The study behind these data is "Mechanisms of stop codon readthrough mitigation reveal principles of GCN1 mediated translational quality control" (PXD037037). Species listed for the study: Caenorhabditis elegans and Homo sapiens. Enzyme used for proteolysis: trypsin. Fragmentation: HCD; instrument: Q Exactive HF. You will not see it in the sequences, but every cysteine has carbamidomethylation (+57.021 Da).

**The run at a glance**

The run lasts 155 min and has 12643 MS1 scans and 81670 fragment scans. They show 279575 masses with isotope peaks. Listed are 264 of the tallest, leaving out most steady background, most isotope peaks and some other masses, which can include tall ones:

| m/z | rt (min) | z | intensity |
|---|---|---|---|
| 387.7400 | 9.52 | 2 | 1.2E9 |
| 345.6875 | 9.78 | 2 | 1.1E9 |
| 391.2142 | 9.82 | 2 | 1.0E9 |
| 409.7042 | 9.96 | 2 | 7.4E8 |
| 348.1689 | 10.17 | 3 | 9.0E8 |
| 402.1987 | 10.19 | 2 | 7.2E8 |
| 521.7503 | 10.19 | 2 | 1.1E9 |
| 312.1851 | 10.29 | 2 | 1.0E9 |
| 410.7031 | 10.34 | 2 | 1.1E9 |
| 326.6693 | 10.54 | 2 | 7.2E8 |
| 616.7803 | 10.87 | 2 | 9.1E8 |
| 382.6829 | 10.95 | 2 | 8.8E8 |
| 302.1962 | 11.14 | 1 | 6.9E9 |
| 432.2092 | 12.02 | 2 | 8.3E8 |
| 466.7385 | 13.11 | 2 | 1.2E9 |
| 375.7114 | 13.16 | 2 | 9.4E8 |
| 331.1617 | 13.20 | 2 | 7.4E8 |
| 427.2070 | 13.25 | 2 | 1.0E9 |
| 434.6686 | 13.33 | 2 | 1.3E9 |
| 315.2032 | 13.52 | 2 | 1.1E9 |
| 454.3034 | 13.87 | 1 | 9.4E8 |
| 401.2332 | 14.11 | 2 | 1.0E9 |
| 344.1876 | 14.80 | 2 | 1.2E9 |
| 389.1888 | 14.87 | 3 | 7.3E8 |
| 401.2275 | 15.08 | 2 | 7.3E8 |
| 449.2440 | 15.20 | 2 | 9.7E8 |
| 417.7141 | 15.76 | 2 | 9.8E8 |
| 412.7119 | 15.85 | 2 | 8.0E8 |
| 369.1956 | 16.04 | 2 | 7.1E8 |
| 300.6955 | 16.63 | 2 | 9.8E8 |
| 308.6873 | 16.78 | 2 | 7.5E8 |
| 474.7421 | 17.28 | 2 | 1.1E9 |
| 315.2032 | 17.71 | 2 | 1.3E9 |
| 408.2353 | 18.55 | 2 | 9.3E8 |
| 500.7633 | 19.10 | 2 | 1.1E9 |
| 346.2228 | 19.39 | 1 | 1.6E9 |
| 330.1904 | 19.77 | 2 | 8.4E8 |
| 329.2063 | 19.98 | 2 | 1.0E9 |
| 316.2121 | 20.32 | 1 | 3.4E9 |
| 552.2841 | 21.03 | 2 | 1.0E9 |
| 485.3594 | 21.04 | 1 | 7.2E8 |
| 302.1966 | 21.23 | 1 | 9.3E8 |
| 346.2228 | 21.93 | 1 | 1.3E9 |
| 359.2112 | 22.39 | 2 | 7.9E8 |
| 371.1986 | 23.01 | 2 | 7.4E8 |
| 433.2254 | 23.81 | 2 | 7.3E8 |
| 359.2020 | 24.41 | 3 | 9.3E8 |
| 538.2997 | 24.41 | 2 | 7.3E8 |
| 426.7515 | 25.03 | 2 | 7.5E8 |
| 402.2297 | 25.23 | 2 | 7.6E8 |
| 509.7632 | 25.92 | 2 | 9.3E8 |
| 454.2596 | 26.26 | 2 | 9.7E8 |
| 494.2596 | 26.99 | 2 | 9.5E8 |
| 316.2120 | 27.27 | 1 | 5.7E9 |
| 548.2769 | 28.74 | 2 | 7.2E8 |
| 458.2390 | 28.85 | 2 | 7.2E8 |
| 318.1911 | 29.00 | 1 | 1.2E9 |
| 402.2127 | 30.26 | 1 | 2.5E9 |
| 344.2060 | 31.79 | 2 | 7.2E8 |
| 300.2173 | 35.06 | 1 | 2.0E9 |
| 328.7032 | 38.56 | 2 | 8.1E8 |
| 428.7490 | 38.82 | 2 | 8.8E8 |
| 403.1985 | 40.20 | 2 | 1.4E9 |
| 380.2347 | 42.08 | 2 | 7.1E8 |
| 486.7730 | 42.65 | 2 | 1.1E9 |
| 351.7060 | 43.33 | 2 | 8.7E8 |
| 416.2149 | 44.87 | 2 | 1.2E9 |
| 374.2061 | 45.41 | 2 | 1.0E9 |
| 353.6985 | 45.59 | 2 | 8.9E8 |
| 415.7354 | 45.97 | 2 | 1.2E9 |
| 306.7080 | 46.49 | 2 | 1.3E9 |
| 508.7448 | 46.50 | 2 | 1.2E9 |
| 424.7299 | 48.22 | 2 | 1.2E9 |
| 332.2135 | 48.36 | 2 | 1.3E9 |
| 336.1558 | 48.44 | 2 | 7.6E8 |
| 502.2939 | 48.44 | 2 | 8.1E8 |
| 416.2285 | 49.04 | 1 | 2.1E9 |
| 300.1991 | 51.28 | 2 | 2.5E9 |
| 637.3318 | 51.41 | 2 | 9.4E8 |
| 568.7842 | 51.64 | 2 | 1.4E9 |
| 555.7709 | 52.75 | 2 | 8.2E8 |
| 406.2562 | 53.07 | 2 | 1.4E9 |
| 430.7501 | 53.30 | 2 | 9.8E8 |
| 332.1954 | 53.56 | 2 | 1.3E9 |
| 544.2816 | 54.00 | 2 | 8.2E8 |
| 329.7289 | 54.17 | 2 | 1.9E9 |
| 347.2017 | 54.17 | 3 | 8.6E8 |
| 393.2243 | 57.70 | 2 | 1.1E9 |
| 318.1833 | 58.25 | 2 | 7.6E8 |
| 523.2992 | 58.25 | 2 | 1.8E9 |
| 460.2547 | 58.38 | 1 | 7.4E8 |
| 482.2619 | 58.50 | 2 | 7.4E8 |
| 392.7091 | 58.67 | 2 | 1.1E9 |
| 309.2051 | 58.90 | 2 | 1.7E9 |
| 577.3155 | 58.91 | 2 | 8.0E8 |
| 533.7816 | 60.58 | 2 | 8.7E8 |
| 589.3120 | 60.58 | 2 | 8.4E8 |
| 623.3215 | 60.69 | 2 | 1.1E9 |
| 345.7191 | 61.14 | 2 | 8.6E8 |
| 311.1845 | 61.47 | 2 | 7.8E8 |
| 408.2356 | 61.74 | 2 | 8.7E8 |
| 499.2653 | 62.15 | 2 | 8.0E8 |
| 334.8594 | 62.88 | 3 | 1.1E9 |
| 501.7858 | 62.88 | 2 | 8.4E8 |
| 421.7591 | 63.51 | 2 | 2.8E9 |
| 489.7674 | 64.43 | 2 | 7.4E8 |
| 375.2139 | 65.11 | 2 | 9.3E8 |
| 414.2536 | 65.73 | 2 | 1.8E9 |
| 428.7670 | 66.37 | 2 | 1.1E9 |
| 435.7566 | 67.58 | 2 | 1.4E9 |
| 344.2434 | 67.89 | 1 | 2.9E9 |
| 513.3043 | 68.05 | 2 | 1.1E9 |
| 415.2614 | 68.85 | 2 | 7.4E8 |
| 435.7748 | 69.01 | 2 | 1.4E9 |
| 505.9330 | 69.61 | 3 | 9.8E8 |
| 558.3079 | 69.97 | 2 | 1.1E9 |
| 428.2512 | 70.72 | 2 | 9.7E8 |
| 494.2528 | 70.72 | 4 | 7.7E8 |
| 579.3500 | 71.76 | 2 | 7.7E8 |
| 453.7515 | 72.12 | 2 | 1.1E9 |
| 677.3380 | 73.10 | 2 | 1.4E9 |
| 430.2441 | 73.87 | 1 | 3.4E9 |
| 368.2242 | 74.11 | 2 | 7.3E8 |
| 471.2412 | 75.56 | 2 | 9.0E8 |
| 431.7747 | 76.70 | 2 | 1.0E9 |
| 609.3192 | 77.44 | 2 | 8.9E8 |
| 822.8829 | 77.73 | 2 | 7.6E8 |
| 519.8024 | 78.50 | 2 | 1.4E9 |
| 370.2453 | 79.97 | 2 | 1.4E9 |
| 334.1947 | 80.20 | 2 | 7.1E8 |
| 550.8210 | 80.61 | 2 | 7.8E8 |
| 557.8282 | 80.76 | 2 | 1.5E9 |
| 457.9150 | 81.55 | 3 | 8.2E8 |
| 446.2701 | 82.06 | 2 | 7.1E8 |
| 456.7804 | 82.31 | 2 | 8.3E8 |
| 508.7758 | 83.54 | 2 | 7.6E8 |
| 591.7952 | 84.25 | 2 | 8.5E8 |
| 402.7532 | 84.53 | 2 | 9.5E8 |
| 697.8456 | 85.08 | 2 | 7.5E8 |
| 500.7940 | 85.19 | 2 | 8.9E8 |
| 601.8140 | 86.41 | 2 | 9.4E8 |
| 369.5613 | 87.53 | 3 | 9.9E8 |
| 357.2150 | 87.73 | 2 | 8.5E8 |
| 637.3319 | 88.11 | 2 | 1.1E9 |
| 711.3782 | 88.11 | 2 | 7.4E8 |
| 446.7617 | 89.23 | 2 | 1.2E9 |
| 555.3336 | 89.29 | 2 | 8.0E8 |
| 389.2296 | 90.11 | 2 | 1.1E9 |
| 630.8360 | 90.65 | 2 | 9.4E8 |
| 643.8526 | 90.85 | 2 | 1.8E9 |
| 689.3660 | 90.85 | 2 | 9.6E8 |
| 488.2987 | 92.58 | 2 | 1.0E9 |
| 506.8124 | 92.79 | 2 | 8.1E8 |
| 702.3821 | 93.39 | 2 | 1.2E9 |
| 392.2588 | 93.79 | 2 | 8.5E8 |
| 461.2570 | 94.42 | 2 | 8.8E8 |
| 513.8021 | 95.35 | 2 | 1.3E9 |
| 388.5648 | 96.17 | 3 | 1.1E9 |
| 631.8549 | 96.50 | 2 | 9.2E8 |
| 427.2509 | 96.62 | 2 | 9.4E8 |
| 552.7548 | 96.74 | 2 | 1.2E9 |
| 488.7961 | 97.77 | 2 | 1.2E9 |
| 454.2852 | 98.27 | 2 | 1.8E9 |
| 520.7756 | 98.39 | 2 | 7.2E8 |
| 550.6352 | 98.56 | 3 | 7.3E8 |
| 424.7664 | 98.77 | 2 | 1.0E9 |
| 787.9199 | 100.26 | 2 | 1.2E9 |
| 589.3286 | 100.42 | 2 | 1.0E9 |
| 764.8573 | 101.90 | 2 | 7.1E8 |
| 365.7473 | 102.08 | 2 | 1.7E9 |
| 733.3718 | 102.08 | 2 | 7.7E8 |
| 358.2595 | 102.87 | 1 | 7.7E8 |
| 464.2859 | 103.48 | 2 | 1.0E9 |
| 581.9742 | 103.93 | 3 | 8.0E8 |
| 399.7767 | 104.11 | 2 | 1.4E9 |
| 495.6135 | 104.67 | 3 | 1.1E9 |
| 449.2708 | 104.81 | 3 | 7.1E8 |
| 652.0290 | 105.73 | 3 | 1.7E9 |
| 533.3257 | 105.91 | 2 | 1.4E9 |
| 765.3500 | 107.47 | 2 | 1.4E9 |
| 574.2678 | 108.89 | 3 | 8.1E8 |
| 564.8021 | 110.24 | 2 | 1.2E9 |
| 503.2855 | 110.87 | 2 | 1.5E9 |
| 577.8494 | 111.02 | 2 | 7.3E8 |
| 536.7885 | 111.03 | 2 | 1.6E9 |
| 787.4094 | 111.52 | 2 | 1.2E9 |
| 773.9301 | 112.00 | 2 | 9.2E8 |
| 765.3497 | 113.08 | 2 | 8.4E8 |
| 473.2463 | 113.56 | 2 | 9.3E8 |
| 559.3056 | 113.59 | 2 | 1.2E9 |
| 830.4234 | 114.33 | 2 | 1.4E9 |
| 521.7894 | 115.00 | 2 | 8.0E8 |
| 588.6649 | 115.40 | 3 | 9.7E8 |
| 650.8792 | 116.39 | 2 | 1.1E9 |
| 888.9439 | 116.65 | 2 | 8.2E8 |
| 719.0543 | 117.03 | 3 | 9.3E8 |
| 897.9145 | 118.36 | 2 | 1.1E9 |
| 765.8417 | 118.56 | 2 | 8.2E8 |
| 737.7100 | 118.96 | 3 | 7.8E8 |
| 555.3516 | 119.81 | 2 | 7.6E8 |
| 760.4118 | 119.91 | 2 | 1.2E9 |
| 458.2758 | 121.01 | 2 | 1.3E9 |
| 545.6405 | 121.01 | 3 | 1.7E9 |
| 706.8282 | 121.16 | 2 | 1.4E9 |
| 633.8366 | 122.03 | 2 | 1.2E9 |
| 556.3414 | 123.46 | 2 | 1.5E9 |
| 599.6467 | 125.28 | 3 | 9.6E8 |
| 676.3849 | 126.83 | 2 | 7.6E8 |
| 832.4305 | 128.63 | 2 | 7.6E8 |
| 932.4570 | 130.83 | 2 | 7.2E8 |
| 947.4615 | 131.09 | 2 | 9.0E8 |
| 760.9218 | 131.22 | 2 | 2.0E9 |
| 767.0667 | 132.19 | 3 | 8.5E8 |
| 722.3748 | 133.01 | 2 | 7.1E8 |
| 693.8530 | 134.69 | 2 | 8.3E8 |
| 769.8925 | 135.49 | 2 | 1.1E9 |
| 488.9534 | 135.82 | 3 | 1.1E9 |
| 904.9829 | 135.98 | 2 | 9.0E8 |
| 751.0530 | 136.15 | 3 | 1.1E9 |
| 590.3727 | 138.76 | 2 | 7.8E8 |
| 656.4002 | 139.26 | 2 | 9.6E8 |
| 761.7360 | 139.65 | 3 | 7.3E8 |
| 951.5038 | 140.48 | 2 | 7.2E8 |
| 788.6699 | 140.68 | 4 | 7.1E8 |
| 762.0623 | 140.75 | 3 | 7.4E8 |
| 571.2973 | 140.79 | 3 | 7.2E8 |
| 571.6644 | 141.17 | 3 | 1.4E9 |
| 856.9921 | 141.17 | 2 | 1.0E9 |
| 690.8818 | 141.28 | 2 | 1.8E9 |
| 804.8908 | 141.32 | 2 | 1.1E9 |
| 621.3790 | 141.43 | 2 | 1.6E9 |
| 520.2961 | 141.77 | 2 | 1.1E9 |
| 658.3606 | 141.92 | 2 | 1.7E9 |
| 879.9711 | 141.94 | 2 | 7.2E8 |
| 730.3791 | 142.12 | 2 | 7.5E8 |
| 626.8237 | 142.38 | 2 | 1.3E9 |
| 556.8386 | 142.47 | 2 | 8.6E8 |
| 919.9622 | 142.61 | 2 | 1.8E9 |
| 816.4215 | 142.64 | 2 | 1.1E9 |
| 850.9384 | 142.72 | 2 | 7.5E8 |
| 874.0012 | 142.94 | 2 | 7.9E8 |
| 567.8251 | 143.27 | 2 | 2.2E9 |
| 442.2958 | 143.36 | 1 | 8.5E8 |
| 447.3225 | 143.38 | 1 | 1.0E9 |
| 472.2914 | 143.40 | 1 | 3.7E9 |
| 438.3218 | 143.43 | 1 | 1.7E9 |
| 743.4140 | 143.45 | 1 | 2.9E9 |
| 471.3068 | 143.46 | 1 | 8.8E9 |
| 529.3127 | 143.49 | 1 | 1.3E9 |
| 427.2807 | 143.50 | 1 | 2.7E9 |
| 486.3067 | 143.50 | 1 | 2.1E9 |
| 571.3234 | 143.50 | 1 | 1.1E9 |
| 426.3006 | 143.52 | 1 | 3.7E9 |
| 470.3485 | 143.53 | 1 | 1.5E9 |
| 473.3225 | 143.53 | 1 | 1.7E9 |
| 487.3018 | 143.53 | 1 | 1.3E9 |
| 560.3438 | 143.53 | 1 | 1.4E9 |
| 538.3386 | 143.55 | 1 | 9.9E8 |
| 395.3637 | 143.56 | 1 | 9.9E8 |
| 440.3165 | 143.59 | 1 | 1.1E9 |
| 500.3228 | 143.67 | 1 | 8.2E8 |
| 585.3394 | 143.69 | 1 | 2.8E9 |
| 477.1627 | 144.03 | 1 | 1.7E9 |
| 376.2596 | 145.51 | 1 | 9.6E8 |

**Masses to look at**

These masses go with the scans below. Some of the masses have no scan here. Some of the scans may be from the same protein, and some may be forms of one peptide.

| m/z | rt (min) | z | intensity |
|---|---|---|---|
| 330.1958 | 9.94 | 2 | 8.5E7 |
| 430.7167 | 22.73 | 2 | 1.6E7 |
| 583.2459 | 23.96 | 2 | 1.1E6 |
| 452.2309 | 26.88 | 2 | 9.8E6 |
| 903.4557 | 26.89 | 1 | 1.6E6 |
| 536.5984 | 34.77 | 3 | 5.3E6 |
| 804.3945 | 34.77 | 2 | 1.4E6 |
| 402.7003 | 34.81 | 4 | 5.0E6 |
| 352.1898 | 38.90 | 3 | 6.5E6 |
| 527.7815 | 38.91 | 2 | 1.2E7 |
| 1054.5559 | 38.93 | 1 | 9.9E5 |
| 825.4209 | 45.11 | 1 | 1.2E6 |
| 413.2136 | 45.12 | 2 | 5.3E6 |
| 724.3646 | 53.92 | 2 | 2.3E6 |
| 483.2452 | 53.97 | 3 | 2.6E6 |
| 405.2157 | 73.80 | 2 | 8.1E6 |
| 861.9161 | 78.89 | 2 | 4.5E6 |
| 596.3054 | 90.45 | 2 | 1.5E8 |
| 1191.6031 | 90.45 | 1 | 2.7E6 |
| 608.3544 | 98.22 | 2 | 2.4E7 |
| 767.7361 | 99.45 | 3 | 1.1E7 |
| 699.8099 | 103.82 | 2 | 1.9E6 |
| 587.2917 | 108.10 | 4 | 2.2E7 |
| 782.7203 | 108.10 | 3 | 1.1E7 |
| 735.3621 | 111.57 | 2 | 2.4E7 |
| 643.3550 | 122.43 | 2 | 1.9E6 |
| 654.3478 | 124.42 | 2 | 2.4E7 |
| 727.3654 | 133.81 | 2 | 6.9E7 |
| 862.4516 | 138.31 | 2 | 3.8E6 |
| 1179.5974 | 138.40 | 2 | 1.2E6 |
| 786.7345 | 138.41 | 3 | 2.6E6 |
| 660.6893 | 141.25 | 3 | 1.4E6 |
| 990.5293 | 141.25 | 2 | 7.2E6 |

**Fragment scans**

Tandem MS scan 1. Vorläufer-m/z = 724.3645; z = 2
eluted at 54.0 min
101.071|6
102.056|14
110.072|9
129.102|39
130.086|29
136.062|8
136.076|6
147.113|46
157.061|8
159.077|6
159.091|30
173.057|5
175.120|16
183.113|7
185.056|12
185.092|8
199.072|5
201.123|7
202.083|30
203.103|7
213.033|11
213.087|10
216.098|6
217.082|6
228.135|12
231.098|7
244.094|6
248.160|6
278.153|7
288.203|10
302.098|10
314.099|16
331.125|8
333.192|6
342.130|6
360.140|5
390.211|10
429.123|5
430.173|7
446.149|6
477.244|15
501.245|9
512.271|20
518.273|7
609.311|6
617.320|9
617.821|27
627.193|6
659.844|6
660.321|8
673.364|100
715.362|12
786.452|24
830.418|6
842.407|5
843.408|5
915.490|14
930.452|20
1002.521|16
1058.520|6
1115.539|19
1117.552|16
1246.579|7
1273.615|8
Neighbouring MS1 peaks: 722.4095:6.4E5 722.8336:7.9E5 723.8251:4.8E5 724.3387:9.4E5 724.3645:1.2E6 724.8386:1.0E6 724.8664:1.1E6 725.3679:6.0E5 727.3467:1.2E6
Best candidate: ETEVLRSDQGWK - 99%
From: Bifunctional glyoxylate cycle protein (icl-1, Q10663)
Explained peaks: imm. Q (101.071) | a1 (102.056) | y1-H2O (129.102) | y1-NH3 (130.086) | y1 (147.113) | imm. W (159.091) | a2 (203.103) | b2-H2O (213.087) | b2 (231.098) | internal SDQ (331.125) | y2 (333.192) | b3-H2O (342.130) | b3 (360.140) | y3 (390.211) | y4-NH3 (501.245) | y4 (518.273) | y10²⁺ (609.311) | y11²⁺ (659.844) | precursor-H2O²⁺ (715.362) | b8 (930.452) | b9 (1058.520) | b10 (1115.539)

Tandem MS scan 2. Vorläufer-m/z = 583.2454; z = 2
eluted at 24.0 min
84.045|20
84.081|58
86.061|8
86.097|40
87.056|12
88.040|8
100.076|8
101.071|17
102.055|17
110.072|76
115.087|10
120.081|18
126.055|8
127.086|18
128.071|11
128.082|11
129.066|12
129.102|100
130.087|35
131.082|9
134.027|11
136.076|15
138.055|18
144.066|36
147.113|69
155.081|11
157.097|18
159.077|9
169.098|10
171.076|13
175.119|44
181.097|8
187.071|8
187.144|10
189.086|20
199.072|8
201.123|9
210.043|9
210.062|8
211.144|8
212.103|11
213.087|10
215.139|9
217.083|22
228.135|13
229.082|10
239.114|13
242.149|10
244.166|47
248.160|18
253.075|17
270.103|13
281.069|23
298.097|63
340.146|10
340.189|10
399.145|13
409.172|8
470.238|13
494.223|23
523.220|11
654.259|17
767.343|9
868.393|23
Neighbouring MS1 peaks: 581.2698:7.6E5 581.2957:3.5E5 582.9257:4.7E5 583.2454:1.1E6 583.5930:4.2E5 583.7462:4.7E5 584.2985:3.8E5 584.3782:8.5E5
Best candidate: CHTIMN[Deamidated]CTK - 95%
From: Succinate dehydrogenase [ubiquinone] iron-sulfur subunit, mitochondrial (sdhb-1, Q09545)
Explained peaks: imm. K-NH3 (84.081) | imm. L/I (86.097) | imm. H (110.072) | y1-H2O (129.102) | y1-NH3 (130.087) | y1 (147.113) | y2 (248.160) | a2 (270.103) | b2 (298.097) | b3 (399.145) | b4-H2O (494.223) | y4 (523.220) | y5 (654.259) | y6 (767.343) | y7 (868.393)

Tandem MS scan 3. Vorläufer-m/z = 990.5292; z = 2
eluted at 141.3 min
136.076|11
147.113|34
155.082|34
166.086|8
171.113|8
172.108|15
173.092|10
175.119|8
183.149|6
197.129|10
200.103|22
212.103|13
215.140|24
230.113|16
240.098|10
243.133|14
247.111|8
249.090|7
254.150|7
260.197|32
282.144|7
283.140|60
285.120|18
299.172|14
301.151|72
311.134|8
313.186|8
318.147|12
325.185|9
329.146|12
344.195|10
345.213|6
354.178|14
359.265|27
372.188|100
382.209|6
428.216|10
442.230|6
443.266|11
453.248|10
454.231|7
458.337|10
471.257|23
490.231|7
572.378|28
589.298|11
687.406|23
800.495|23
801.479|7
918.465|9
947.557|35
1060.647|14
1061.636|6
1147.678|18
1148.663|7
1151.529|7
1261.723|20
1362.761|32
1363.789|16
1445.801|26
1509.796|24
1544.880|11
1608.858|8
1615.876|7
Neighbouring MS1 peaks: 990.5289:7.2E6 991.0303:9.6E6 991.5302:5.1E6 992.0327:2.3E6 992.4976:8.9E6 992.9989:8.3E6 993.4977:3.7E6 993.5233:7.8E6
Best candidate: ATQAVM[Oxidation]TNSLFLDNVVLK - 99%
From: Trifunctional enzyme subunit alpha, mitochondrial (ech-1.2, Q9GYT0)
Explained peaks: y1 (147.113) | b2-H2O (155.082) | internal AV (171.113) | internal QA-CO (172.108) | b2 (173.092) | internal QA (200.103) | internal TQ-H2O (212.103) | internal TQ (230.113) | internal VM[Oxidation] (247.111) | internal M[Oxidation]T (249.090) | y2 (260.197) | b3-H2O (283.140) | internal QAV (299.172) | b3 (301.151) | internal NVV (313.186) | internal AVM[Oxidation] (318.147) | internal DNV (329.146) | a4 (344.195) | b4-H2O (354.178) | y3 (359.265) | b4 (372.188) | internal DNVV (428.216) | internal LDNV (442.230) | b5-H2O (453.248) | b5-NH3 (454.231) | y4 (458.337) | b5 (471.257) | internal FLDN (490.231) | y5 (572.378) | y6 (687.406) | y7 (800.495) | y8 (947.557) | y9 (1060.647) | y10 (1147.678) | y11 (1261.723) | y12 (1362.761) | y13-CH4SO (1445.801) | y13 (1509.796) | y14-CH4SO (1544.880) | y14 (1608.858)

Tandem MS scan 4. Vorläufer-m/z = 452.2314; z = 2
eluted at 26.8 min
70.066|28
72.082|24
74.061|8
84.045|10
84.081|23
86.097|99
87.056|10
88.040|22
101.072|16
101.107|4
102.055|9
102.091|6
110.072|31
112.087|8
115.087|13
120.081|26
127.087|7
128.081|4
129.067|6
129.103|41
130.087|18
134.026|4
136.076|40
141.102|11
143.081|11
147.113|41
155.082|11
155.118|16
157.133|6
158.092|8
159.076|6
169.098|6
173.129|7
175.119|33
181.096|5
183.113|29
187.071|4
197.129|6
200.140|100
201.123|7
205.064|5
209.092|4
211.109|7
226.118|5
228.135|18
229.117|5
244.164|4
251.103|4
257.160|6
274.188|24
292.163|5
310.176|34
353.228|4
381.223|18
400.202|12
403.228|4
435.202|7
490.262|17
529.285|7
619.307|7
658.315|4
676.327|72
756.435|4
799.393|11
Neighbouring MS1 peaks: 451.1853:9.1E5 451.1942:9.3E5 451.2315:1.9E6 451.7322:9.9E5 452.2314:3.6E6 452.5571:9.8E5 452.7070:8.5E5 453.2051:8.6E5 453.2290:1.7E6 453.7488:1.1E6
Best candidate: NLGESEVR - 99%
From: 26S proteasome non-ATPase regulatory subunit 6 (rpn-7, Q20585)
Explained peaks: imm. V (72.082) | imm. E-H2O (84.045) | imm. L/I (86.097) | a1 (87.056) | imm. E (102.055) | imm. R-NH3 (112.087) | y1-NH3 (158.092) | internal GE-CO (159.076) | y1 (175.119) | internal GE (187.071) | a2 (200.140) | internal EV-CO (201.123) | b2-NH3 (211.109) | b2 (228.135) | internal EV (229.117) | a3 (257.160) | y2 (274.188) | y3 (403.228) | y4 (490.262) | y5 (619.307) | y6-H2O (658.315) | y6 (676.327)

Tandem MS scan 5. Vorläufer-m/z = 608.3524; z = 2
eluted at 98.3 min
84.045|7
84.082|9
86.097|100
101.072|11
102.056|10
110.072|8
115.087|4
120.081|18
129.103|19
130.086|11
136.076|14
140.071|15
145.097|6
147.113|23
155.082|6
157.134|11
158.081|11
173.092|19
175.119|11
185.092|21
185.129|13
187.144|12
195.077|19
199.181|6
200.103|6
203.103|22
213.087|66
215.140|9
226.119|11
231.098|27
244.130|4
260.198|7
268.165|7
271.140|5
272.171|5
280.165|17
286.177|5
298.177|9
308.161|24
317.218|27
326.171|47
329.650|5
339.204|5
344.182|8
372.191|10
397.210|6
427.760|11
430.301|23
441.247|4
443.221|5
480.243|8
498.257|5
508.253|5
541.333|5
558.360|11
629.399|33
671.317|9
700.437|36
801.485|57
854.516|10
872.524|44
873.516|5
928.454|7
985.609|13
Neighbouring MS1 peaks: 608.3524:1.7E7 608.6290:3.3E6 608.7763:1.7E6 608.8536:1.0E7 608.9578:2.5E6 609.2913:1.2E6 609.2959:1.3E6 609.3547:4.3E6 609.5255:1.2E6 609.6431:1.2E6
Best candidate: ETLATAAQLGLK - 99%
From: Trifunctional enzyme subunit alpha, mitochondrial (ech-1.2, Q9GYT0)
Explained peaks: imm. E-H2O (84.045) | imm. K-NH3 (84.082) | imm. L/I (86.097) | imm. Q (101.072) | a1 (102.056) | y1-H2O (129.103) | y1-NH3 (130.086) | internal AT-CO (145.097) | y1 (147.113) | internal AT-H2O (155.082) | internal LA-CO (157.134) | internal AT (173.092) | internal LA (185.129) | internal TL-CO (187.144) | internal AQ (200.103) | a2 (203.103) | b2-H2O (213.087) | internal TL (215.140) | internal ATA-H2O (226.119) | b2 (231.098) | internal ATA (244.130) | y2 (260.198) | internal TLA-H2O (268.165) | internal AAQ (271.140) | internal TLA (286.177) | y3 (317.218) | b3-H2O (326.171) | b3 (344.182) | b4-H2O (397.210) | y9-H2O²⁺ (427.760) | y4 (430.301) | b5-H2O (498.257) | y5-NH3 (541.333) | y5 (558.360) | y6 (629.399) | y7 (700.437) | y8 (801.485) | y9-H2O (854.516) | y9 (872.524) | y10 (985.609)

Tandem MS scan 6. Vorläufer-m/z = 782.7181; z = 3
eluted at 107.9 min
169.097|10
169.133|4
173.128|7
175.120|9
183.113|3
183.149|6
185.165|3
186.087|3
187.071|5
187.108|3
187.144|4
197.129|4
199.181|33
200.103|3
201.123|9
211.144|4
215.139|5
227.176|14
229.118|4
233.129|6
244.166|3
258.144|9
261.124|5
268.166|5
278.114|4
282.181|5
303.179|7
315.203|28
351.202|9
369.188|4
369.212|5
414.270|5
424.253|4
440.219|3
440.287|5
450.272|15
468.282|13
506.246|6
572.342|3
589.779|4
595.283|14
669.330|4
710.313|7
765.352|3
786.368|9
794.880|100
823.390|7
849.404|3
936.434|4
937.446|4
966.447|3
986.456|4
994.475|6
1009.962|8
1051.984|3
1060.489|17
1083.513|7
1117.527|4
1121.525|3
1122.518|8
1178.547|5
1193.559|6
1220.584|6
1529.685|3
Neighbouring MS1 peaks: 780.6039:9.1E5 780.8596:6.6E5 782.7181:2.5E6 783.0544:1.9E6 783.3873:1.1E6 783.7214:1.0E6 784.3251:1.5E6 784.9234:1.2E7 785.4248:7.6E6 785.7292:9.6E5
Best candidate: LLTSDIDPRDHPYIDYEAGR - 99%
From: Bifunctional glyoxylate cycle protein (icl-1, Q10663)
Explained peaks: y1 (175.120) | internal LT-CO (187.144) | internal LT-H2O (197.129) | a2 (199.181) | internal DI-CO (201.123) | internal LT (215.139) | b2 (227.176) | internal DI (229.118) | internal PY-CO (233.129) | internal PY (261.124) | y3 (303.179) | internal DPR (369.188) | internal PRDH (506.246) | y5 (595.283) | y6 (710.313) | y13-NH3²⁺ (786.368) | y13²⁺ (794.880) | y7 (823.390) | y16²⁺ (966.447) | y8 (986.456) | y17²⁺ (1009.962) | y18-NH3²⁺ (1051.984) | y18²⁺ (1060.489) | y9 (1083.513) | y10 (1220.584)

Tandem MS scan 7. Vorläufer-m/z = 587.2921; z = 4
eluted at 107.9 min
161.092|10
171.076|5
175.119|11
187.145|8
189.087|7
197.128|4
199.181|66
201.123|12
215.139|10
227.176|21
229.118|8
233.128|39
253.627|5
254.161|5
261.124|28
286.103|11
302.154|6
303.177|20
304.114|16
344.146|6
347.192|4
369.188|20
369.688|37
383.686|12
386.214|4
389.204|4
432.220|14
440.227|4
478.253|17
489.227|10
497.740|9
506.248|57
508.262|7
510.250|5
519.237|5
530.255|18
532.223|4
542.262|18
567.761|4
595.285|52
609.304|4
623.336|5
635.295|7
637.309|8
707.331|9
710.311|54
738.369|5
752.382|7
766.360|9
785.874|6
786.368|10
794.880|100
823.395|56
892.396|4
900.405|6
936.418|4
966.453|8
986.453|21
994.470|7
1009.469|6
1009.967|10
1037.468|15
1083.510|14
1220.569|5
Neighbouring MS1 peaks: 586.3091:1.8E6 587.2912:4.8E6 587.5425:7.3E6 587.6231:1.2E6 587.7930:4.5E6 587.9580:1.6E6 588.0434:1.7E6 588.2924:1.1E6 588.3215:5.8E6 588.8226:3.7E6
The same neutral mass as scan 6, at another charge and at about the same time. The peaks in common include that scan's y6, y7, y8, y9, y10, y13²⁺, y16²⁺ and y17²⁺.
Best candidate: LLTSDIDPRDHPYIDYEAGR - 99%
From: Bifunctional glyoxylate cycle protein (icl-1, Q10663)
Explained peaks: internal TS-CO (161.092) | internal TS-H2O (171.076) | y1 (175.119) | internal LT-CO (187.145) | internal TS (189.087) | internal LT-H2O (197.128) | a2 (199.181) | internal DI-CO (201.123) | internal LT (215.139) | b2 (227.176) | internal DI (229.118) | internal PY-CO (233.128) | internal PR (254.161) | internal PY (261.124) | internal TSD-H2O (286.103) | y3 (303.177) | internal TSD (304.114) | internal DID (344.146) | internal DPR (369.188) | y4 (432.220) | internal PRDH (506.248) | y13³⁺ (530.255) | y9²⁺ (542.262) | y5 (595.285) | y18³⁺ (707.331) | y6 (710.311) | internal PRDHPY (766.360) | y13-H2O²⁺ (785.874) | y13-NH3²⁺ (786.368) | y13²⁺ (794.880) | y7 (823.395) | y16²⁺ (966.453) | y8 (986.453) | y17²⁺ (1009.967) | y9 (1083.510) | y10 (1220.569)
Looks chimeric with: RFGFEEGSVELYAEK, 3+, precursor 587.62. Ions: y3 (347.192) | y5 (623.336) | b5 (637.309) | y6 (752.382) | b9 (1009.469)

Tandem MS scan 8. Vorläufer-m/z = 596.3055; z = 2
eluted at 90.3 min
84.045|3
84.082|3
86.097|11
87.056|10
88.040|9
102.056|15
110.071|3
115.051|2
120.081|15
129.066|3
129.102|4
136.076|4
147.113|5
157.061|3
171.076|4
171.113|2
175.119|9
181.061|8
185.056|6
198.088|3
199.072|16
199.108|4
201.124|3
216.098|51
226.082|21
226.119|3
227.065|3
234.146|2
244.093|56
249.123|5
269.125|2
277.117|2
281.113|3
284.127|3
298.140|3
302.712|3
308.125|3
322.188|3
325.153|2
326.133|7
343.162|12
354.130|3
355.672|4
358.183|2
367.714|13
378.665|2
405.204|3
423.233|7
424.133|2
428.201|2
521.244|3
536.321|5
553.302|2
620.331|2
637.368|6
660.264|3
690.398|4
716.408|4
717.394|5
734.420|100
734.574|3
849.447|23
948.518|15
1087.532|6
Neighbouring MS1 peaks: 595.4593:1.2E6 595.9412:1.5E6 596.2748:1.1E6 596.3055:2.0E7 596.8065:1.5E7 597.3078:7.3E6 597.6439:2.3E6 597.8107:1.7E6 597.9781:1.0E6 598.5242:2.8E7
Best candidate: NEVDPTLTFR - 99%
From: Succinate dehydrogenase [ubiquinone] iron-sulfur subunit, mitochondrial (sdhb-1, Q09545)
Explained peaks: imm. E-H2O (84.045) | imm. L/I (86.097) | a1 (87.056) | imm. D (88.040) | imm. E (102.056) | imm. F (120.081) | internal PT-CO (171.113) | y1 (175.119) | internal PT (199.108) | a2 (216.098) | b2-H2O (226.082) | b2-NH3 (227.065) | b2 (244.093) | internal TF (249.123) | y2 (322.188) | b3-H2O (325.153) | b3-NH3 (326.133) | b3 (343.162) | y6²⁺ (367.714) | y3 (423.233) | y4 (536.321) | y5 (637.368) | y6-H2O (716.408) | y6-NH3 (717.394) | y6 (734.420) | y7 (849.447) | y8 (948.518)

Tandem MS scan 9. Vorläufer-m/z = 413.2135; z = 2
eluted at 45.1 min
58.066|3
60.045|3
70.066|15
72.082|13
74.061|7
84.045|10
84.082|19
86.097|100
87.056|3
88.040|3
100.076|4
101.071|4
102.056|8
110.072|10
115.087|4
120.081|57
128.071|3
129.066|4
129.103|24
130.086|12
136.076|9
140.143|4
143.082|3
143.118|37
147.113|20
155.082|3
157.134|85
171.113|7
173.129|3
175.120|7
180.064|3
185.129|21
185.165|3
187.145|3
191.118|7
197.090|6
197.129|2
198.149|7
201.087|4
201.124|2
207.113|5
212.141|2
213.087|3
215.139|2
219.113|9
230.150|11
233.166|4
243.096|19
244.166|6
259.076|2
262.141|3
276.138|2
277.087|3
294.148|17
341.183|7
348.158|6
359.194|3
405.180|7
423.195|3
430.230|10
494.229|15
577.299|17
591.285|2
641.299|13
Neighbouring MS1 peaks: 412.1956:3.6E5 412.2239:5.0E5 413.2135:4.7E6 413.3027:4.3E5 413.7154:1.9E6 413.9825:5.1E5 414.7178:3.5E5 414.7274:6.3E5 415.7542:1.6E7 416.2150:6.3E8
Best candidate: ALFAEM[Oxidation]K - 99%
From: Trifunctional enzyme subunit alpha, mitochondrial (ech-1.2, Q9GYT0)
Explained peaks: imm. E-H2O (84.045) | imm. K-NH3 (84.082) | imm. L/I (86.097) | imm. E (102.056) | imm. F (120.081) | y1-H2O (129.103) | y1-NH3 (130.086) | y1 (147.113) | a2 (157.134) | b2 (185.129) | internal FA-CO (191.118) | internal AE (201.087) | internal FA (219.113) | y2-CH4SO (230.150) | internal EM[Oxidation]-H2O (259.076) | y2-H2O (276.138) | internal EM[Oxidation] (277.087) | y2 (294.148) | internal FAE (348.158) | y3-CH4SO (359.194) | y3-H2O (405.180) | y3 (423.195) | y4-CH4SO (430.230) | y4 (494.229) | y5-CH4SO (577.299) | y5 (641.299)

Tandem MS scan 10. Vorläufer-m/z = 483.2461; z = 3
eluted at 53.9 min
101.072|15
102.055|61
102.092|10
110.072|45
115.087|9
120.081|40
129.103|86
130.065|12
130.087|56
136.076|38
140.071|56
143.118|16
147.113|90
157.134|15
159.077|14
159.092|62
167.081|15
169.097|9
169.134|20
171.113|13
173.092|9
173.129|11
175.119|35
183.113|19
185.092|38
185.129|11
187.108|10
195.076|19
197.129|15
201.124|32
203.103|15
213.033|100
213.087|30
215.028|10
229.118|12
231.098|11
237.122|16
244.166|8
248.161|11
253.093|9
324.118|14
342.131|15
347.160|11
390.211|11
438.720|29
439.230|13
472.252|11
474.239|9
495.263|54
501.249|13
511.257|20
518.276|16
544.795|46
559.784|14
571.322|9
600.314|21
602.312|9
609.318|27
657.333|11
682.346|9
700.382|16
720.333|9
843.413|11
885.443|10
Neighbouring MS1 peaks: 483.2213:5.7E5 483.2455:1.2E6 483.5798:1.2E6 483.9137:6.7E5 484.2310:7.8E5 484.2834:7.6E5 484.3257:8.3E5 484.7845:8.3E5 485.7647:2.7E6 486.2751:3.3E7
Same neutral mass as scan 1, in a different charge state and at about the same time. Shared peaks include scan 1's b2, y1, y3, y4 and y10²⁺.
Best candidate: ETEVLRSDQGWK - 99%
From: Bifunctional glyoxylate cycle protein (icl-1, Q10663)
Explained peaks: imm. Q (101.072) | a1 (102.055) | y1-H2O (129.103) | y1-NH3 (130.087) | y1 (147.113) | imm. W (159.092) | a2 (203.103) | b2-H2O (213.087) | b2 (231.098) | b3-H2O (342.131) | y3 (390.211) | y7²⁺ (438.720) | internal LRSD (472.252) | y8²⁺ (495.263) | y4-NH3 (501.249) | y4 (518.276) | y9²⁺ (544.795) | y10-H2O²⁺ (600.314) | y10²⁺ (609.318) | y6 (720.333)

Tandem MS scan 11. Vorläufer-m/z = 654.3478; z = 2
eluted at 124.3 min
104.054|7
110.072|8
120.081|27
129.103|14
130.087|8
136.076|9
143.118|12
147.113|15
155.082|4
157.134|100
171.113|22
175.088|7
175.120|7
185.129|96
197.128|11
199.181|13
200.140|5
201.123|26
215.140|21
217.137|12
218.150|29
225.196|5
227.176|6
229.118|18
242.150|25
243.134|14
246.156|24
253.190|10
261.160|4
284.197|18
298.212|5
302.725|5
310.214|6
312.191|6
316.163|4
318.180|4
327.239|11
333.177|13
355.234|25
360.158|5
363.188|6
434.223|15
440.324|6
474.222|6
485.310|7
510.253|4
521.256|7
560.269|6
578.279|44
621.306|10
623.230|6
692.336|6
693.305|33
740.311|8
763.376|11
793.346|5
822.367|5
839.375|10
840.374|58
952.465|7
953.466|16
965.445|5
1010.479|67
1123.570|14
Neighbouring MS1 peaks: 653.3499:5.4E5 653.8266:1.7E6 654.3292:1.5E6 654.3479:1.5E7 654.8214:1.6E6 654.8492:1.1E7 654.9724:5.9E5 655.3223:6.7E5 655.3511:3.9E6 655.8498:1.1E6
Best candidate: ALIGLFDGSTDAK - 99%
From: Trifunctional enzyme subunit alpha, mitochondrial (ech-1.2, Q9GYT0)
Explained peaks: imm. F (120.081) | y1-H2O (129.103) | y1-NH3 (130.087) | internal IG-CO (143.118) | y1 (147.113) | a2 (157.134) | internal IG (171.113) | b2 (185.129) | internal LI-CO (199.181) | y2-H2O (200.140) | y2-NH3 (201.123) | y2 (218.150) | internal LI (227.176) | internal LF (261.160) | internal LIG (284.197) | b3 (298.212) | internal GLF (318.180) | a4 (327.239) | y3 (333.177) | b4 (355.234) | y4 (434.223) | y5 (521.256) | y6-H2O (560.269) | y6 (578.279) | y7 (693.305) | y8-H2O (822.367) | y8 (840.374) | y9 (953.466) | y10 (1010.479) | y11 (1123.570)

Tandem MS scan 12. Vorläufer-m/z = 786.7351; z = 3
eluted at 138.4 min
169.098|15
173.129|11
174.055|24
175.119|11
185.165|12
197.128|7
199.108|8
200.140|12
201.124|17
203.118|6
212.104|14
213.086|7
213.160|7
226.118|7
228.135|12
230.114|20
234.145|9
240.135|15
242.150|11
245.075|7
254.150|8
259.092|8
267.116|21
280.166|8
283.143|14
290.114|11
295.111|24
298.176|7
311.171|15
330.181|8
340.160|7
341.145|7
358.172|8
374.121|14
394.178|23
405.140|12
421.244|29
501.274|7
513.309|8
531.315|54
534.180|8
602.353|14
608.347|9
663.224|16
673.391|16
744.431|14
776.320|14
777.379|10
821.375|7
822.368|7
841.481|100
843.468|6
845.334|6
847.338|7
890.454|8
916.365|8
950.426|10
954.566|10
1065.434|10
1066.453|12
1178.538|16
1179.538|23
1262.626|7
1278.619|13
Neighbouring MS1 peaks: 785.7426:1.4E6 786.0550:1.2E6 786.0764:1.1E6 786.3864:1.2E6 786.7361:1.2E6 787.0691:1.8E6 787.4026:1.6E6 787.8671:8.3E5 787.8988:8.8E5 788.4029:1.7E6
Best candidate: AW[Dioxidation]DEEIASIQTQLPAAAPTVSK - 90%
From: NADH dehydrogenase [ubiquinone] 1 beta subcomplex subunit 9 (C16A3.5, Q18036)
Explained peaks: y2 (234.145) | internal PAA (240.135) | internal PTV-H2O (280.166) | b2 (290.114) | internal PTV (298.176) | internal PAAA (311.171) | internal QTQ-H2O (340.160) | internal QTQ (358.172) | internal DEE (374.121) | b3 (405.140) | y9²⁺ (421.244) | y5-H2O (513.309) | y5 (531.315) | b4 (534.180) | y6 (602.353) | b5 (663.224) | y7 (673.391) | y8 (744.431) | b6 (776.320) | y9 (841.481) | b8-H2O (916.365) | y10 (954.566)

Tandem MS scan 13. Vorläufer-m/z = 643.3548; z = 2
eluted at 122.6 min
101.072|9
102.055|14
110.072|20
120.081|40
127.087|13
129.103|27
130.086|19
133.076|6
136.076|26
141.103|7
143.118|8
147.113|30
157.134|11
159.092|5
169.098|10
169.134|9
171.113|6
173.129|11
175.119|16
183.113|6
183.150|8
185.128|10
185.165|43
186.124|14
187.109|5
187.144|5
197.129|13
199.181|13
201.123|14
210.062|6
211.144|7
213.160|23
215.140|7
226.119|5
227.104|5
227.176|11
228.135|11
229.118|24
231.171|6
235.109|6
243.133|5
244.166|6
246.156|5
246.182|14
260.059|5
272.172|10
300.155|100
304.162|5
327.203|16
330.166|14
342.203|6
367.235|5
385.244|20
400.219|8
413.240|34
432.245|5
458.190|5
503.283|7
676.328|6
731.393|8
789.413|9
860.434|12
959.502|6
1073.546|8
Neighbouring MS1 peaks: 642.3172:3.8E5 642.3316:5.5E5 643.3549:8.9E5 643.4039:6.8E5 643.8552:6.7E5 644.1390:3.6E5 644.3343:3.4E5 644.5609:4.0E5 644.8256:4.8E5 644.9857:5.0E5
Best candidate: VLNVEDIAADVK - 99%
From: CCR4-NOT transcription complex subunit 11 (ntl-11, Q9NA34)
Explained peaks: imm. E (102.055) | y1-H2O (129.103) | y1-NH3 (130.086) | y1 (147.113) | a2 (185.165) | b2 (213.160) | y2 (246.182) | internal DIA (300.155) | b3 (327.203) | y4 (432.245) | internal NVED (458.190) | y5 (503.283) | y7 (731.393) | y8 (860.434) | y9 (959.502) | y10 (1073.546)

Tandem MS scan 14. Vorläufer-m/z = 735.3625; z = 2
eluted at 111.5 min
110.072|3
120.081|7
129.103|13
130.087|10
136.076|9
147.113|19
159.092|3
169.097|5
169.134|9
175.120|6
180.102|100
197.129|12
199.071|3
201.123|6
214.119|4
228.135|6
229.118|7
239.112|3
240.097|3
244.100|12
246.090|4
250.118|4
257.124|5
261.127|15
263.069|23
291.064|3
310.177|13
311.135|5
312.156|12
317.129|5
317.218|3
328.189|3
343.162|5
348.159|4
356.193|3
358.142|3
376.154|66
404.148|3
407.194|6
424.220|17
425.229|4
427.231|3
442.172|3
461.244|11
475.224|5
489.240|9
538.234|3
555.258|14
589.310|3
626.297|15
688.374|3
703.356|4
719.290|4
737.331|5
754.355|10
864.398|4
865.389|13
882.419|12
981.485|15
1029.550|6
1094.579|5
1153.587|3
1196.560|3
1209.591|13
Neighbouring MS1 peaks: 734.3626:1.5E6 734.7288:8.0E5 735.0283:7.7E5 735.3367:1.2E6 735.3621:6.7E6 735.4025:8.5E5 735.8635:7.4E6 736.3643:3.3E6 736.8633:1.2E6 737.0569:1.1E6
Best candidate: LM[Oxidation]DLVQQAMNYK - 99%
From: Small nuclear ribonucleoprotein associated homolog 13 (snu-13, Q21568)
Explained peaks: y1-H2O (129.103) | y1-NH3 (130.087) | imm. Y (136.076) | y1 (147.113) | b2-CH4SO (197.129) | internal DL-CO (201.123) | internal VQ (228.135) | internal DL (229.118) | internal MN (246.090) | internal QQ (257.124) | b2 (261.127) | internal M[Oxidation]D (263.069) | y2 (310.177) | b3-CH4SO (312.156) | internal AMN (317.129) | internal DLV (328.189) | a3 (348.159) | internal VQQ (356.193) | b3-H2O (358.142) | b3 (376.154) | y3-NH3 (407.194) | y3 (424.220) | internal VQQA (427.231) | a4 (461.244) | internal M[Oxidation]DLV (475.224) | b4 (489.240) | y4-NH3 (538.234) | y4 (555.258) | y5 (626.297) | y6-NH3 (737.331) | y6 (754.355) | y7-NH3 (865.389) | y7 (882.419) | y8 (981.485) | y10 (1209.591)
Looks chimeric with: VNEVNQVVLWDR, 2+, precursor 735.89. Ions: y1 (175.120) | b2 (214.119) | b3 (343.162) | y4 (589.310) | y5 (688.374) | y8 (1029.550)

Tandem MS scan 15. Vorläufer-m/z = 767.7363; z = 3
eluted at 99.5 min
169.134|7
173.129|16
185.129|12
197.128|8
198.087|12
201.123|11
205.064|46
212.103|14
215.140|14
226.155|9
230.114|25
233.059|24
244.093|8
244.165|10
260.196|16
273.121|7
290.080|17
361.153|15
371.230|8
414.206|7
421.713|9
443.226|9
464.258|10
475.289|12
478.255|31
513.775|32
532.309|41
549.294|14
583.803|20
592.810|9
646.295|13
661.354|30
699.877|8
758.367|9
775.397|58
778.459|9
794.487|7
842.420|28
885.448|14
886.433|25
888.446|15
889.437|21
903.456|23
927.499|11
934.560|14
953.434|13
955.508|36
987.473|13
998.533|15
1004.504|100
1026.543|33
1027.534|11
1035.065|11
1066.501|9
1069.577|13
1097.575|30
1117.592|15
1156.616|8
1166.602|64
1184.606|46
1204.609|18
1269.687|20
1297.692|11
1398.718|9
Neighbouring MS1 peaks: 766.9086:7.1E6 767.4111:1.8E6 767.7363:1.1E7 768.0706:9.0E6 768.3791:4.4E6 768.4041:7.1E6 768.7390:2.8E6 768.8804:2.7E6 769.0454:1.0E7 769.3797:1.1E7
Best candidate: unassigned

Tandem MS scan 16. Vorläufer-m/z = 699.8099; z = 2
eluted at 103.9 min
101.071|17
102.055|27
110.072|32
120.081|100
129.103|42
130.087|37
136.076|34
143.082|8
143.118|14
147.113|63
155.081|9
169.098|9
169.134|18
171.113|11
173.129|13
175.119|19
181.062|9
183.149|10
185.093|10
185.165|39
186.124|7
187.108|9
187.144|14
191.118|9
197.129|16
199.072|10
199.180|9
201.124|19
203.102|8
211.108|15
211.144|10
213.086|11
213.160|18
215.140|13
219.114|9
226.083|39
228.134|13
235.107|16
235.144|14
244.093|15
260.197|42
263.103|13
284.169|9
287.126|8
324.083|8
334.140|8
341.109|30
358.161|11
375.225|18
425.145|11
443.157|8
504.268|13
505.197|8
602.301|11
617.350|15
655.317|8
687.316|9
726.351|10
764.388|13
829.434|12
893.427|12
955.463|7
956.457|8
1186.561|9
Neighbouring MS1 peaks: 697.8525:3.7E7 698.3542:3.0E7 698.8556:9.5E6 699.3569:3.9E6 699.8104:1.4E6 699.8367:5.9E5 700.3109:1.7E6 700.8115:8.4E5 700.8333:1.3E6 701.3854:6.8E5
Best candidate: ENDFEM[Oxidation]LEDIK - 99%
From: CCR4-NOT transcription complex subunit 11 (ntl-11, Q9NA34)
Explained peaks: a1 (102.055) | imm. F (120.081) | y1-H2O (129.103) | y1-NH3 (130.087) | y1 (147.113) | b2-H2O (226.083) | b2 (244.093) | y2 (260.197) | b3-H2O (341.109) | internal LED (358.161) | y3 (375.225) | y4 (504.268) | internal M[Oxidation]LED (505.197) | y5 (617.350) | y6 (764.388) | y7-CH4SO (829.434) | y7 (893.427)

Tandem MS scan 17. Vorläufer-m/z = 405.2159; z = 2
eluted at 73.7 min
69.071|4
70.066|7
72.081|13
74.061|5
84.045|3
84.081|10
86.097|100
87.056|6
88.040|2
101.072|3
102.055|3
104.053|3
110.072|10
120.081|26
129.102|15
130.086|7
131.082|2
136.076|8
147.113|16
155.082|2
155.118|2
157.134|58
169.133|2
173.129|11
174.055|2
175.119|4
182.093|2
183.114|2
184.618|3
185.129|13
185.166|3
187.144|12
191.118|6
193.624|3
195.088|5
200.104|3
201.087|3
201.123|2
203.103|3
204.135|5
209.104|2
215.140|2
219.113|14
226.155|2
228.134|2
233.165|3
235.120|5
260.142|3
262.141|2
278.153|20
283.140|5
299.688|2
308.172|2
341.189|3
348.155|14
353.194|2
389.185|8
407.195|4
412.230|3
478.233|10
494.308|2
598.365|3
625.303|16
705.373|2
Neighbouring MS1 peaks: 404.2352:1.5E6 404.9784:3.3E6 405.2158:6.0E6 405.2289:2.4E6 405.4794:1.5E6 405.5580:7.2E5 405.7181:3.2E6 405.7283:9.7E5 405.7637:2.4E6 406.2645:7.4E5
Compared with scan 9, this peptide measures about 16.00 Da lighter. Recurring here: scan 9's b2 and y1. Moved by the same mass: scan 9's y2 to 278.153, y3 to 407.195, y4 to 478.233, y5 to 625.303.
Best candidate: ALFAEMK - 99%
From: Trifunctional enzyme subunit alpha, mitochondrial (ech-1.2, Q9GYT0)
Explained peaks: imm. E-H2O (84.045) | imm. K-NH3 (84.081) | imm. L/I (86.097) | imm. E (102.055) | imm. M (104.053) | imm. F (120.081) | y1-H2O (129.102) | y1-NH3 (130.086) | y1 (147.113) | a2 (157.134) | b2 (185.129) | internal FA-CO (191.118) | internal AE (201.087) | internal FA (219.113) | y2-H2O (260.142) | y2 (278.153) | internal FAE (348.155) | y3-H2O (389.185) | y3 (407.195) | y4 (478.233) | y5 (625.303)

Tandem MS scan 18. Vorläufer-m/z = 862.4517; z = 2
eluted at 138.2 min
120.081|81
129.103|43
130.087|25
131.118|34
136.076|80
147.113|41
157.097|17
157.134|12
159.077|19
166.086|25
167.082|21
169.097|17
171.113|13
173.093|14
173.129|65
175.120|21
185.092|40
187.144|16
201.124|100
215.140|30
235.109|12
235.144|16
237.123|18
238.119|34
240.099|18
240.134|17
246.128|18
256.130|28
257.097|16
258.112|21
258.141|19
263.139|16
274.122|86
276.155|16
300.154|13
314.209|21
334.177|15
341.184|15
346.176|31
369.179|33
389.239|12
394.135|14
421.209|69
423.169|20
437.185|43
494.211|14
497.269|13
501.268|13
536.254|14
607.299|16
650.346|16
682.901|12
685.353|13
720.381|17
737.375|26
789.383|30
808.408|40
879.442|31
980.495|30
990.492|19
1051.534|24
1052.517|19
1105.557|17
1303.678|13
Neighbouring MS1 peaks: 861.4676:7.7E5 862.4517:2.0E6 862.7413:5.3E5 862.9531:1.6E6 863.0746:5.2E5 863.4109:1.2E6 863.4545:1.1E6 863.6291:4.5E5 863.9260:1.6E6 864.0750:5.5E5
Best candidate: SLLTGFTSKPAAEPSAF - 99%
From: Succinate dehydrogenase [ubiquinone] iron-sulfur subunit, mitochondrial (sdhb-1, Q09545)
Explained peaks: imm. F (120.081) | y1 (166.086) | a2 (173.129) | b2 (201.124) | y2 (237.123) | internal PSA-H2O (238.119) | internal PAA (240.134) | internal PSA (256.130) | b3 (314.209) | internal PAAE (369.179) | y4 (421.209) | b7 (720.381) | y8 (789.383) | y11 (1105.557) | b13 (1303.678)

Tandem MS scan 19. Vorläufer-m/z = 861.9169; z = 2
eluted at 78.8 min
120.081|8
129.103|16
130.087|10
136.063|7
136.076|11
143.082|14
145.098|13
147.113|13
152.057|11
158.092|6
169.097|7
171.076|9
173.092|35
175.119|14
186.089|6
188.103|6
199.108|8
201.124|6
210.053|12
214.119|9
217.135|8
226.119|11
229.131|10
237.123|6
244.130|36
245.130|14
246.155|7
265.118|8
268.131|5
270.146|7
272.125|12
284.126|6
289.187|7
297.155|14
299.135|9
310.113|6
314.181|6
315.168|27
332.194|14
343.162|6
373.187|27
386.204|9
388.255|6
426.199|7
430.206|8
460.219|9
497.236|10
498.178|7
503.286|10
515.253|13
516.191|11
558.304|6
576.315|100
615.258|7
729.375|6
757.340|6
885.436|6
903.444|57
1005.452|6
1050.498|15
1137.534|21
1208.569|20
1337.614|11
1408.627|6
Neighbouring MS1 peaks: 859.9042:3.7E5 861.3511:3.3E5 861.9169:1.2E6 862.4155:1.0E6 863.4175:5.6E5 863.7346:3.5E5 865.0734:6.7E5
Best candidate: TAAAAEASFPSTDDVAAK - 99%
From: Succinate dehydrogenase [ubiquinone] iron-sulfur subunit, mitochondrial (sdhb-1, Q09545)
Explained peaks: imm. F (120.081) | y1-H2O (129.103) | y1-NH3 (130.087) | internal AA (143.082) | a2 (145.098) | y1 (147.113) | b2 (173.092) | y2-NH3 (201.124) | internal AAA (214.119) | internal FP-CO (217.135) | b3-H2O (226.119) | b3 (244.130) | internal FP (245.130) | internal AAE (272.125) | y3 (289.187) | b4-H2O (297.155) | b4 (315.168) | internal AAAE (343.162) | b5 (386.204) | y4 (388.255) | b6-H2O (497.236) | y5 (503.286) | b6 (515.253) | internal PSTDD (516.191) | internal PSTDDV (615.258) | y9-H2O (885.436) | y9 (903.444) | y10 (1050.498) | y11 (1137.534) | y12 (1208.569) | y13 (1337.614)

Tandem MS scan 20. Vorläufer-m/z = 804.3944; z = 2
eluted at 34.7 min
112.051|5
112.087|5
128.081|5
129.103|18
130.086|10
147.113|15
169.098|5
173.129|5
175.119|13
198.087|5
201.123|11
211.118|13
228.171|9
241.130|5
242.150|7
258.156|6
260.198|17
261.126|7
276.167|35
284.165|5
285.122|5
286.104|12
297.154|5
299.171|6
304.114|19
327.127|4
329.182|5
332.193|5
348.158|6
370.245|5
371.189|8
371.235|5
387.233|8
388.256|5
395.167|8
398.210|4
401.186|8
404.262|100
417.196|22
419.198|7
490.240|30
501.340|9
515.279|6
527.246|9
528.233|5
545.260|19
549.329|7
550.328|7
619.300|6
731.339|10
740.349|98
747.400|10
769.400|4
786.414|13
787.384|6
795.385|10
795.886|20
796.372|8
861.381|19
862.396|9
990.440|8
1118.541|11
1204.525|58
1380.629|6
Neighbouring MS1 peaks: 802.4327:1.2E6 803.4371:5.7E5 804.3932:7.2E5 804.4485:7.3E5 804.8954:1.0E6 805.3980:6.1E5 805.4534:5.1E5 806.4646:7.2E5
Best candidate: ARFDANADEVDTRK - 99%
From: NADH dehydrogenase [ubiquinone] 1 beta subcomplex subunit 9 (C16A3.5, Q18036)
Explained peaks: imm. R-NH3 (112.087) | y1-H2O (129.103) | y1-NH3 (130.086) | y1 (147.113) | b2-NH3 (211.118) | internal TR (258.156) | y3-NH3 (387.233) | y3 (404.262) | b4 (490.240) | b10²⁺ (545.260) | b13²⁺ (731.339) | y6 (747.400) | precursor-H2O²⁺ (795.385) | precursor-NH3²⁺ (795.886) | b8 (861.381) | b9 (990.440) | y10 (1118.541) | b11 (1204.525) | y12 (1380.629)

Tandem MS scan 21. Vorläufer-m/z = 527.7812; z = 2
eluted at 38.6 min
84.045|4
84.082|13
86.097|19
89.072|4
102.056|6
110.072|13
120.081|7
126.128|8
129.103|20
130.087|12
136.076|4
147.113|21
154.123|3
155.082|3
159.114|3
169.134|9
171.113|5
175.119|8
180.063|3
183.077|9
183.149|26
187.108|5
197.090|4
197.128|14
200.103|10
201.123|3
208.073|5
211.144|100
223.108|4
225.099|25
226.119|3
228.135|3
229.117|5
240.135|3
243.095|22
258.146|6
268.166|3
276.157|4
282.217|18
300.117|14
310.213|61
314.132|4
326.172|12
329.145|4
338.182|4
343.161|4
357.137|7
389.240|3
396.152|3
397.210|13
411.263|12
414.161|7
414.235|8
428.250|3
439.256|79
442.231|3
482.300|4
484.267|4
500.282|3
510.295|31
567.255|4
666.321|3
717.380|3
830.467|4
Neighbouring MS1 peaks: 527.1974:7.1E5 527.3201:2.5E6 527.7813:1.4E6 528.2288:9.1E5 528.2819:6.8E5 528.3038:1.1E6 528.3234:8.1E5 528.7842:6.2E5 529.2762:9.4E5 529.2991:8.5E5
Best candidate: SHINDVLEK - 99%
From: CaDmium Responsive (cdr-6, G5EET3)
Explained peaks: imm. E-H2O (84.045) | imm. K-NH3 (84.082) | imm. L/I (86.097) | imm. E (102.056) | imm. H (110.072) | y1-H2O (129.103) | y1-NH3 (130.087) | y1 (147.113) | b2 (225.099) | y2-H2O (258.146) | y2 (276.157) | b3 (338.182) | y3 (389.240) | y8²⁺ (484.267) | b5 (567.255) | b6 (666.321) | y6 (717.380) | y7 (830.467)

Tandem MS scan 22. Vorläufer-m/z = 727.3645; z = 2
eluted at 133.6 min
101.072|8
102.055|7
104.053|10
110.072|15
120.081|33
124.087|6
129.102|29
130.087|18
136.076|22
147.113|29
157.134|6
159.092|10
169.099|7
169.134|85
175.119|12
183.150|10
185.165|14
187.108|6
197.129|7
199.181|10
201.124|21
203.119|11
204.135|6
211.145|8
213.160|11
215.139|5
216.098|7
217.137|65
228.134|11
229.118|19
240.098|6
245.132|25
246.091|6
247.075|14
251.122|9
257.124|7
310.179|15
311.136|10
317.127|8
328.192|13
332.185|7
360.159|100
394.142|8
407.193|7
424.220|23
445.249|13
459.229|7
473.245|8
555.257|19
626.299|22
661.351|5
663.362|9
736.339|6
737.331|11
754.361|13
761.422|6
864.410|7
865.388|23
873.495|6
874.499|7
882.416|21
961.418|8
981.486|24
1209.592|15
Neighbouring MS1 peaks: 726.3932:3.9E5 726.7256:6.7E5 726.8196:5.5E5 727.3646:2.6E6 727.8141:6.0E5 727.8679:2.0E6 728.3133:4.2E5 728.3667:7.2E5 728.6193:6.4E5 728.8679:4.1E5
Against scan 14, the neutral mass is about 16.00 Da lighter. Shared peaks include that scan's y2, y3, y4, y5, y6, y7, y8 and y10. Moved by the same mass: that scan's b2 to 245.132, b3 to 360.159, b4 to 473.245.
Best candidate: LMDLVQQAMNYK - 99%
From: Small nuclear ribonucleoprotein associated homolog 13 (snu-13, Q21568)
Explained peaks: imm. Q (101.072) | imm. M (104.053) | y1-H2O (129.102) | y1-NH3 (130.087) | imm. Y (136.076) | y1 (147.113) | internal LV-CO (185.165) | internal DL-CO (201.124) | internal LV (213.160) | a2 (217.137) | internal VQ (228.134) | internal DL (229.118) | b2 (245.132) | internal MN (246.091) | internal MD (247.075) | internal QQ (257.124) | y2 (310.179) | internal AMN (317.127) | b3 (360.159) | y3-NH3 (407.193) | y3 (424.220) | a4 (445.249) | internal MDLV (459.229) | b4 (473.245) | y4 (555.257) | y5 (626.299) | y6-NH3 (737.331) | y6 (754.361) | y7-NH3 (865.388) | y7 (882.416) | y8 (981.486) | y10 (1209.592)

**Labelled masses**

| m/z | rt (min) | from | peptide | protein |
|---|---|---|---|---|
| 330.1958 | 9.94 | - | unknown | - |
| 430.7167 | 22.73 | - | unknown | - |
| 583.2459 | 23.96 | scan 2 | CHTIMN[Deamidated]CTK | sdhb-1 |
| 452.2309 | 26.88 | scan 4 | NLGESEVR | rpn-7 |
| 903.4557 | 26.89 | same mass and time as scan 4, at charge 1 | NLGESEVR | rpn-7 |
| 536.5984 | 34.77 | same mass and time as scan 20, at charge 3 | ARFDANADEVDTRK | C16A3.5 |
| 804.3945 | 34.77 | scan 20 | ARFDANADEVDTRK | C16A3.5 |
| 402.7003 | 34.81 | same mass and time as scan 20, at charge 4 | ARFDANADEVDTRK | C16A3.5 |
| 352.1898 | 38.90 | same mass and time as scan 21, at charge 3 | SHINDVLEK | cdr-6 |
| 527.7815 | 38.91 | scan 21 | SHINDVLEK | cdr-6 |
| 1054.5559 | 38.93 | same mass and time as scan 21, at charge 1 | SHINDVLEK | cdr-6 |
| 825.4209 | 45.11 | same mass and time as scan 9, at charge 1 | ALFAEM[Oxidation]K | ech-1.2 |
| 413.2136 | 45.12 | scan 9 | ALFAEM[Oxidation]K | ech-1.2 |
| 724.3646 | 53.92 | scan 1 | ETEVLRSDQGWK | icl-1 |
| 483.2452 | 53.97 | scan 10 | ETEVLRSDQGWK | icl-1 |
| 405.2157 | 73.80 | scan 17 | ALFAEMK | ech-1.2 |
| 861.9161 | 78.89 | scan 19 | TAAAAEASFPSTDDVAAK | sdhb-1 |
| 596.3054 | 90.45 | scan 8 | NEVDPTLTFR | sdhb-1 |
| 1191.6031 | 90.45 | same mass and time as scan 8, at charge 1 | NEVDPTLTFR | sdhb-1 |
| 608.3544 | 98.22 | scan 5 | ETLATAAQLGLK | ech-1.2 |
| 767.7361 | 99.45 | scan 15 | unknown | - |
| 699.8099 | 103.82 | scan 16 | ENDFEM[Oxidation]LEDIK | ntl-11 |
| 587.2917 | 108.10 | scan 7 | LLTSDIDPRDHPYIDYEAGR | icl-1 |
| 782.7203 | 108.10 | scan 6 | LLTSDIDPRDHPYIDYEAGR | icl-1 |
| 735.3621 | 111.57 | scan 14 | LM[Oxidation]DLVQQAMNYK | snu-13 |
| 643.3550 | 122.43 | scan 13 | VLNVEDIAADVK | ntl-11 |
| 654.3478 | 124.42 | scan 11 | ALIGLFDGSTDAK | ech-1.2 |
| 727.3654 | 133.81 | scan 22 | LMDLVQQAMNYK | snu-13 |
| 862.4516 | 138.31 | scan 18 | SLLTGFTSKPAAEPSAF | sdhb-1 |
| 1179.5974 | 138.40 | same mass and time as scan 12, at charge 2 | AW[Dioxidation]DEEIASIQTQLPAAAPTVSK | C16A3.5 |
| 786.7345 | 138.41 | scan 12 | AW[Dioxidation]DEEIASIQTQLPAAAPTVSK | C16A3.5 |
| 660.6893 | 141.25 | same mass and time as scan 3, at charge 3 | ATQAVM[Oxidation]TNSLFLDNVVLK | ech-1.2 |
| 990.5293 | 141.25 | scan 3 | ATQAVM[Oxidation]TNSLFLDNVVLK | ech-1.2 |

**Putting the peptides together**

- Scans 1, 6, 7 and 10: 2 peptides of Bifunctional glyoxylate cycle protein (icl-1, Q10663). These scans cover residues 235-254 and 502-513 of its 968 residues.
- Scans 2, 8, 18 and 19: 4 peptides of Succinate dehydrogenase [ubiquinone] iron-sulfur subunit, mitochondrial (sdhb-1, Q09545). These scans cover residues 28-45, 95-104, 257-265 and 282-298 of its 298 residues.
- Scans 3, 5, 9, 11 and 17: 4 peptides of Trifunctional enzyme subunit alpha, mitochondrial (ech-1.2, Q9GYT0). These scans cover residues 85-91, 286-303, 356-368 and 537-548 of its 781 residues.
- Scans 12 and 20: 2 peptides of NADH dehydrogenase [ubiquinone] 1 beta subcomplex subunit 9 (C16A3.5, Q18036). These scans cover residues 49-62 and 142-163 of its 163 residues.
- Scans 13 and 16: 2 peptides of CCR4-NOT transcription complex subunit 11 (ntl-11, Q9NA34). These scans cover residues 28-38 and 525-536 of its 640 residues.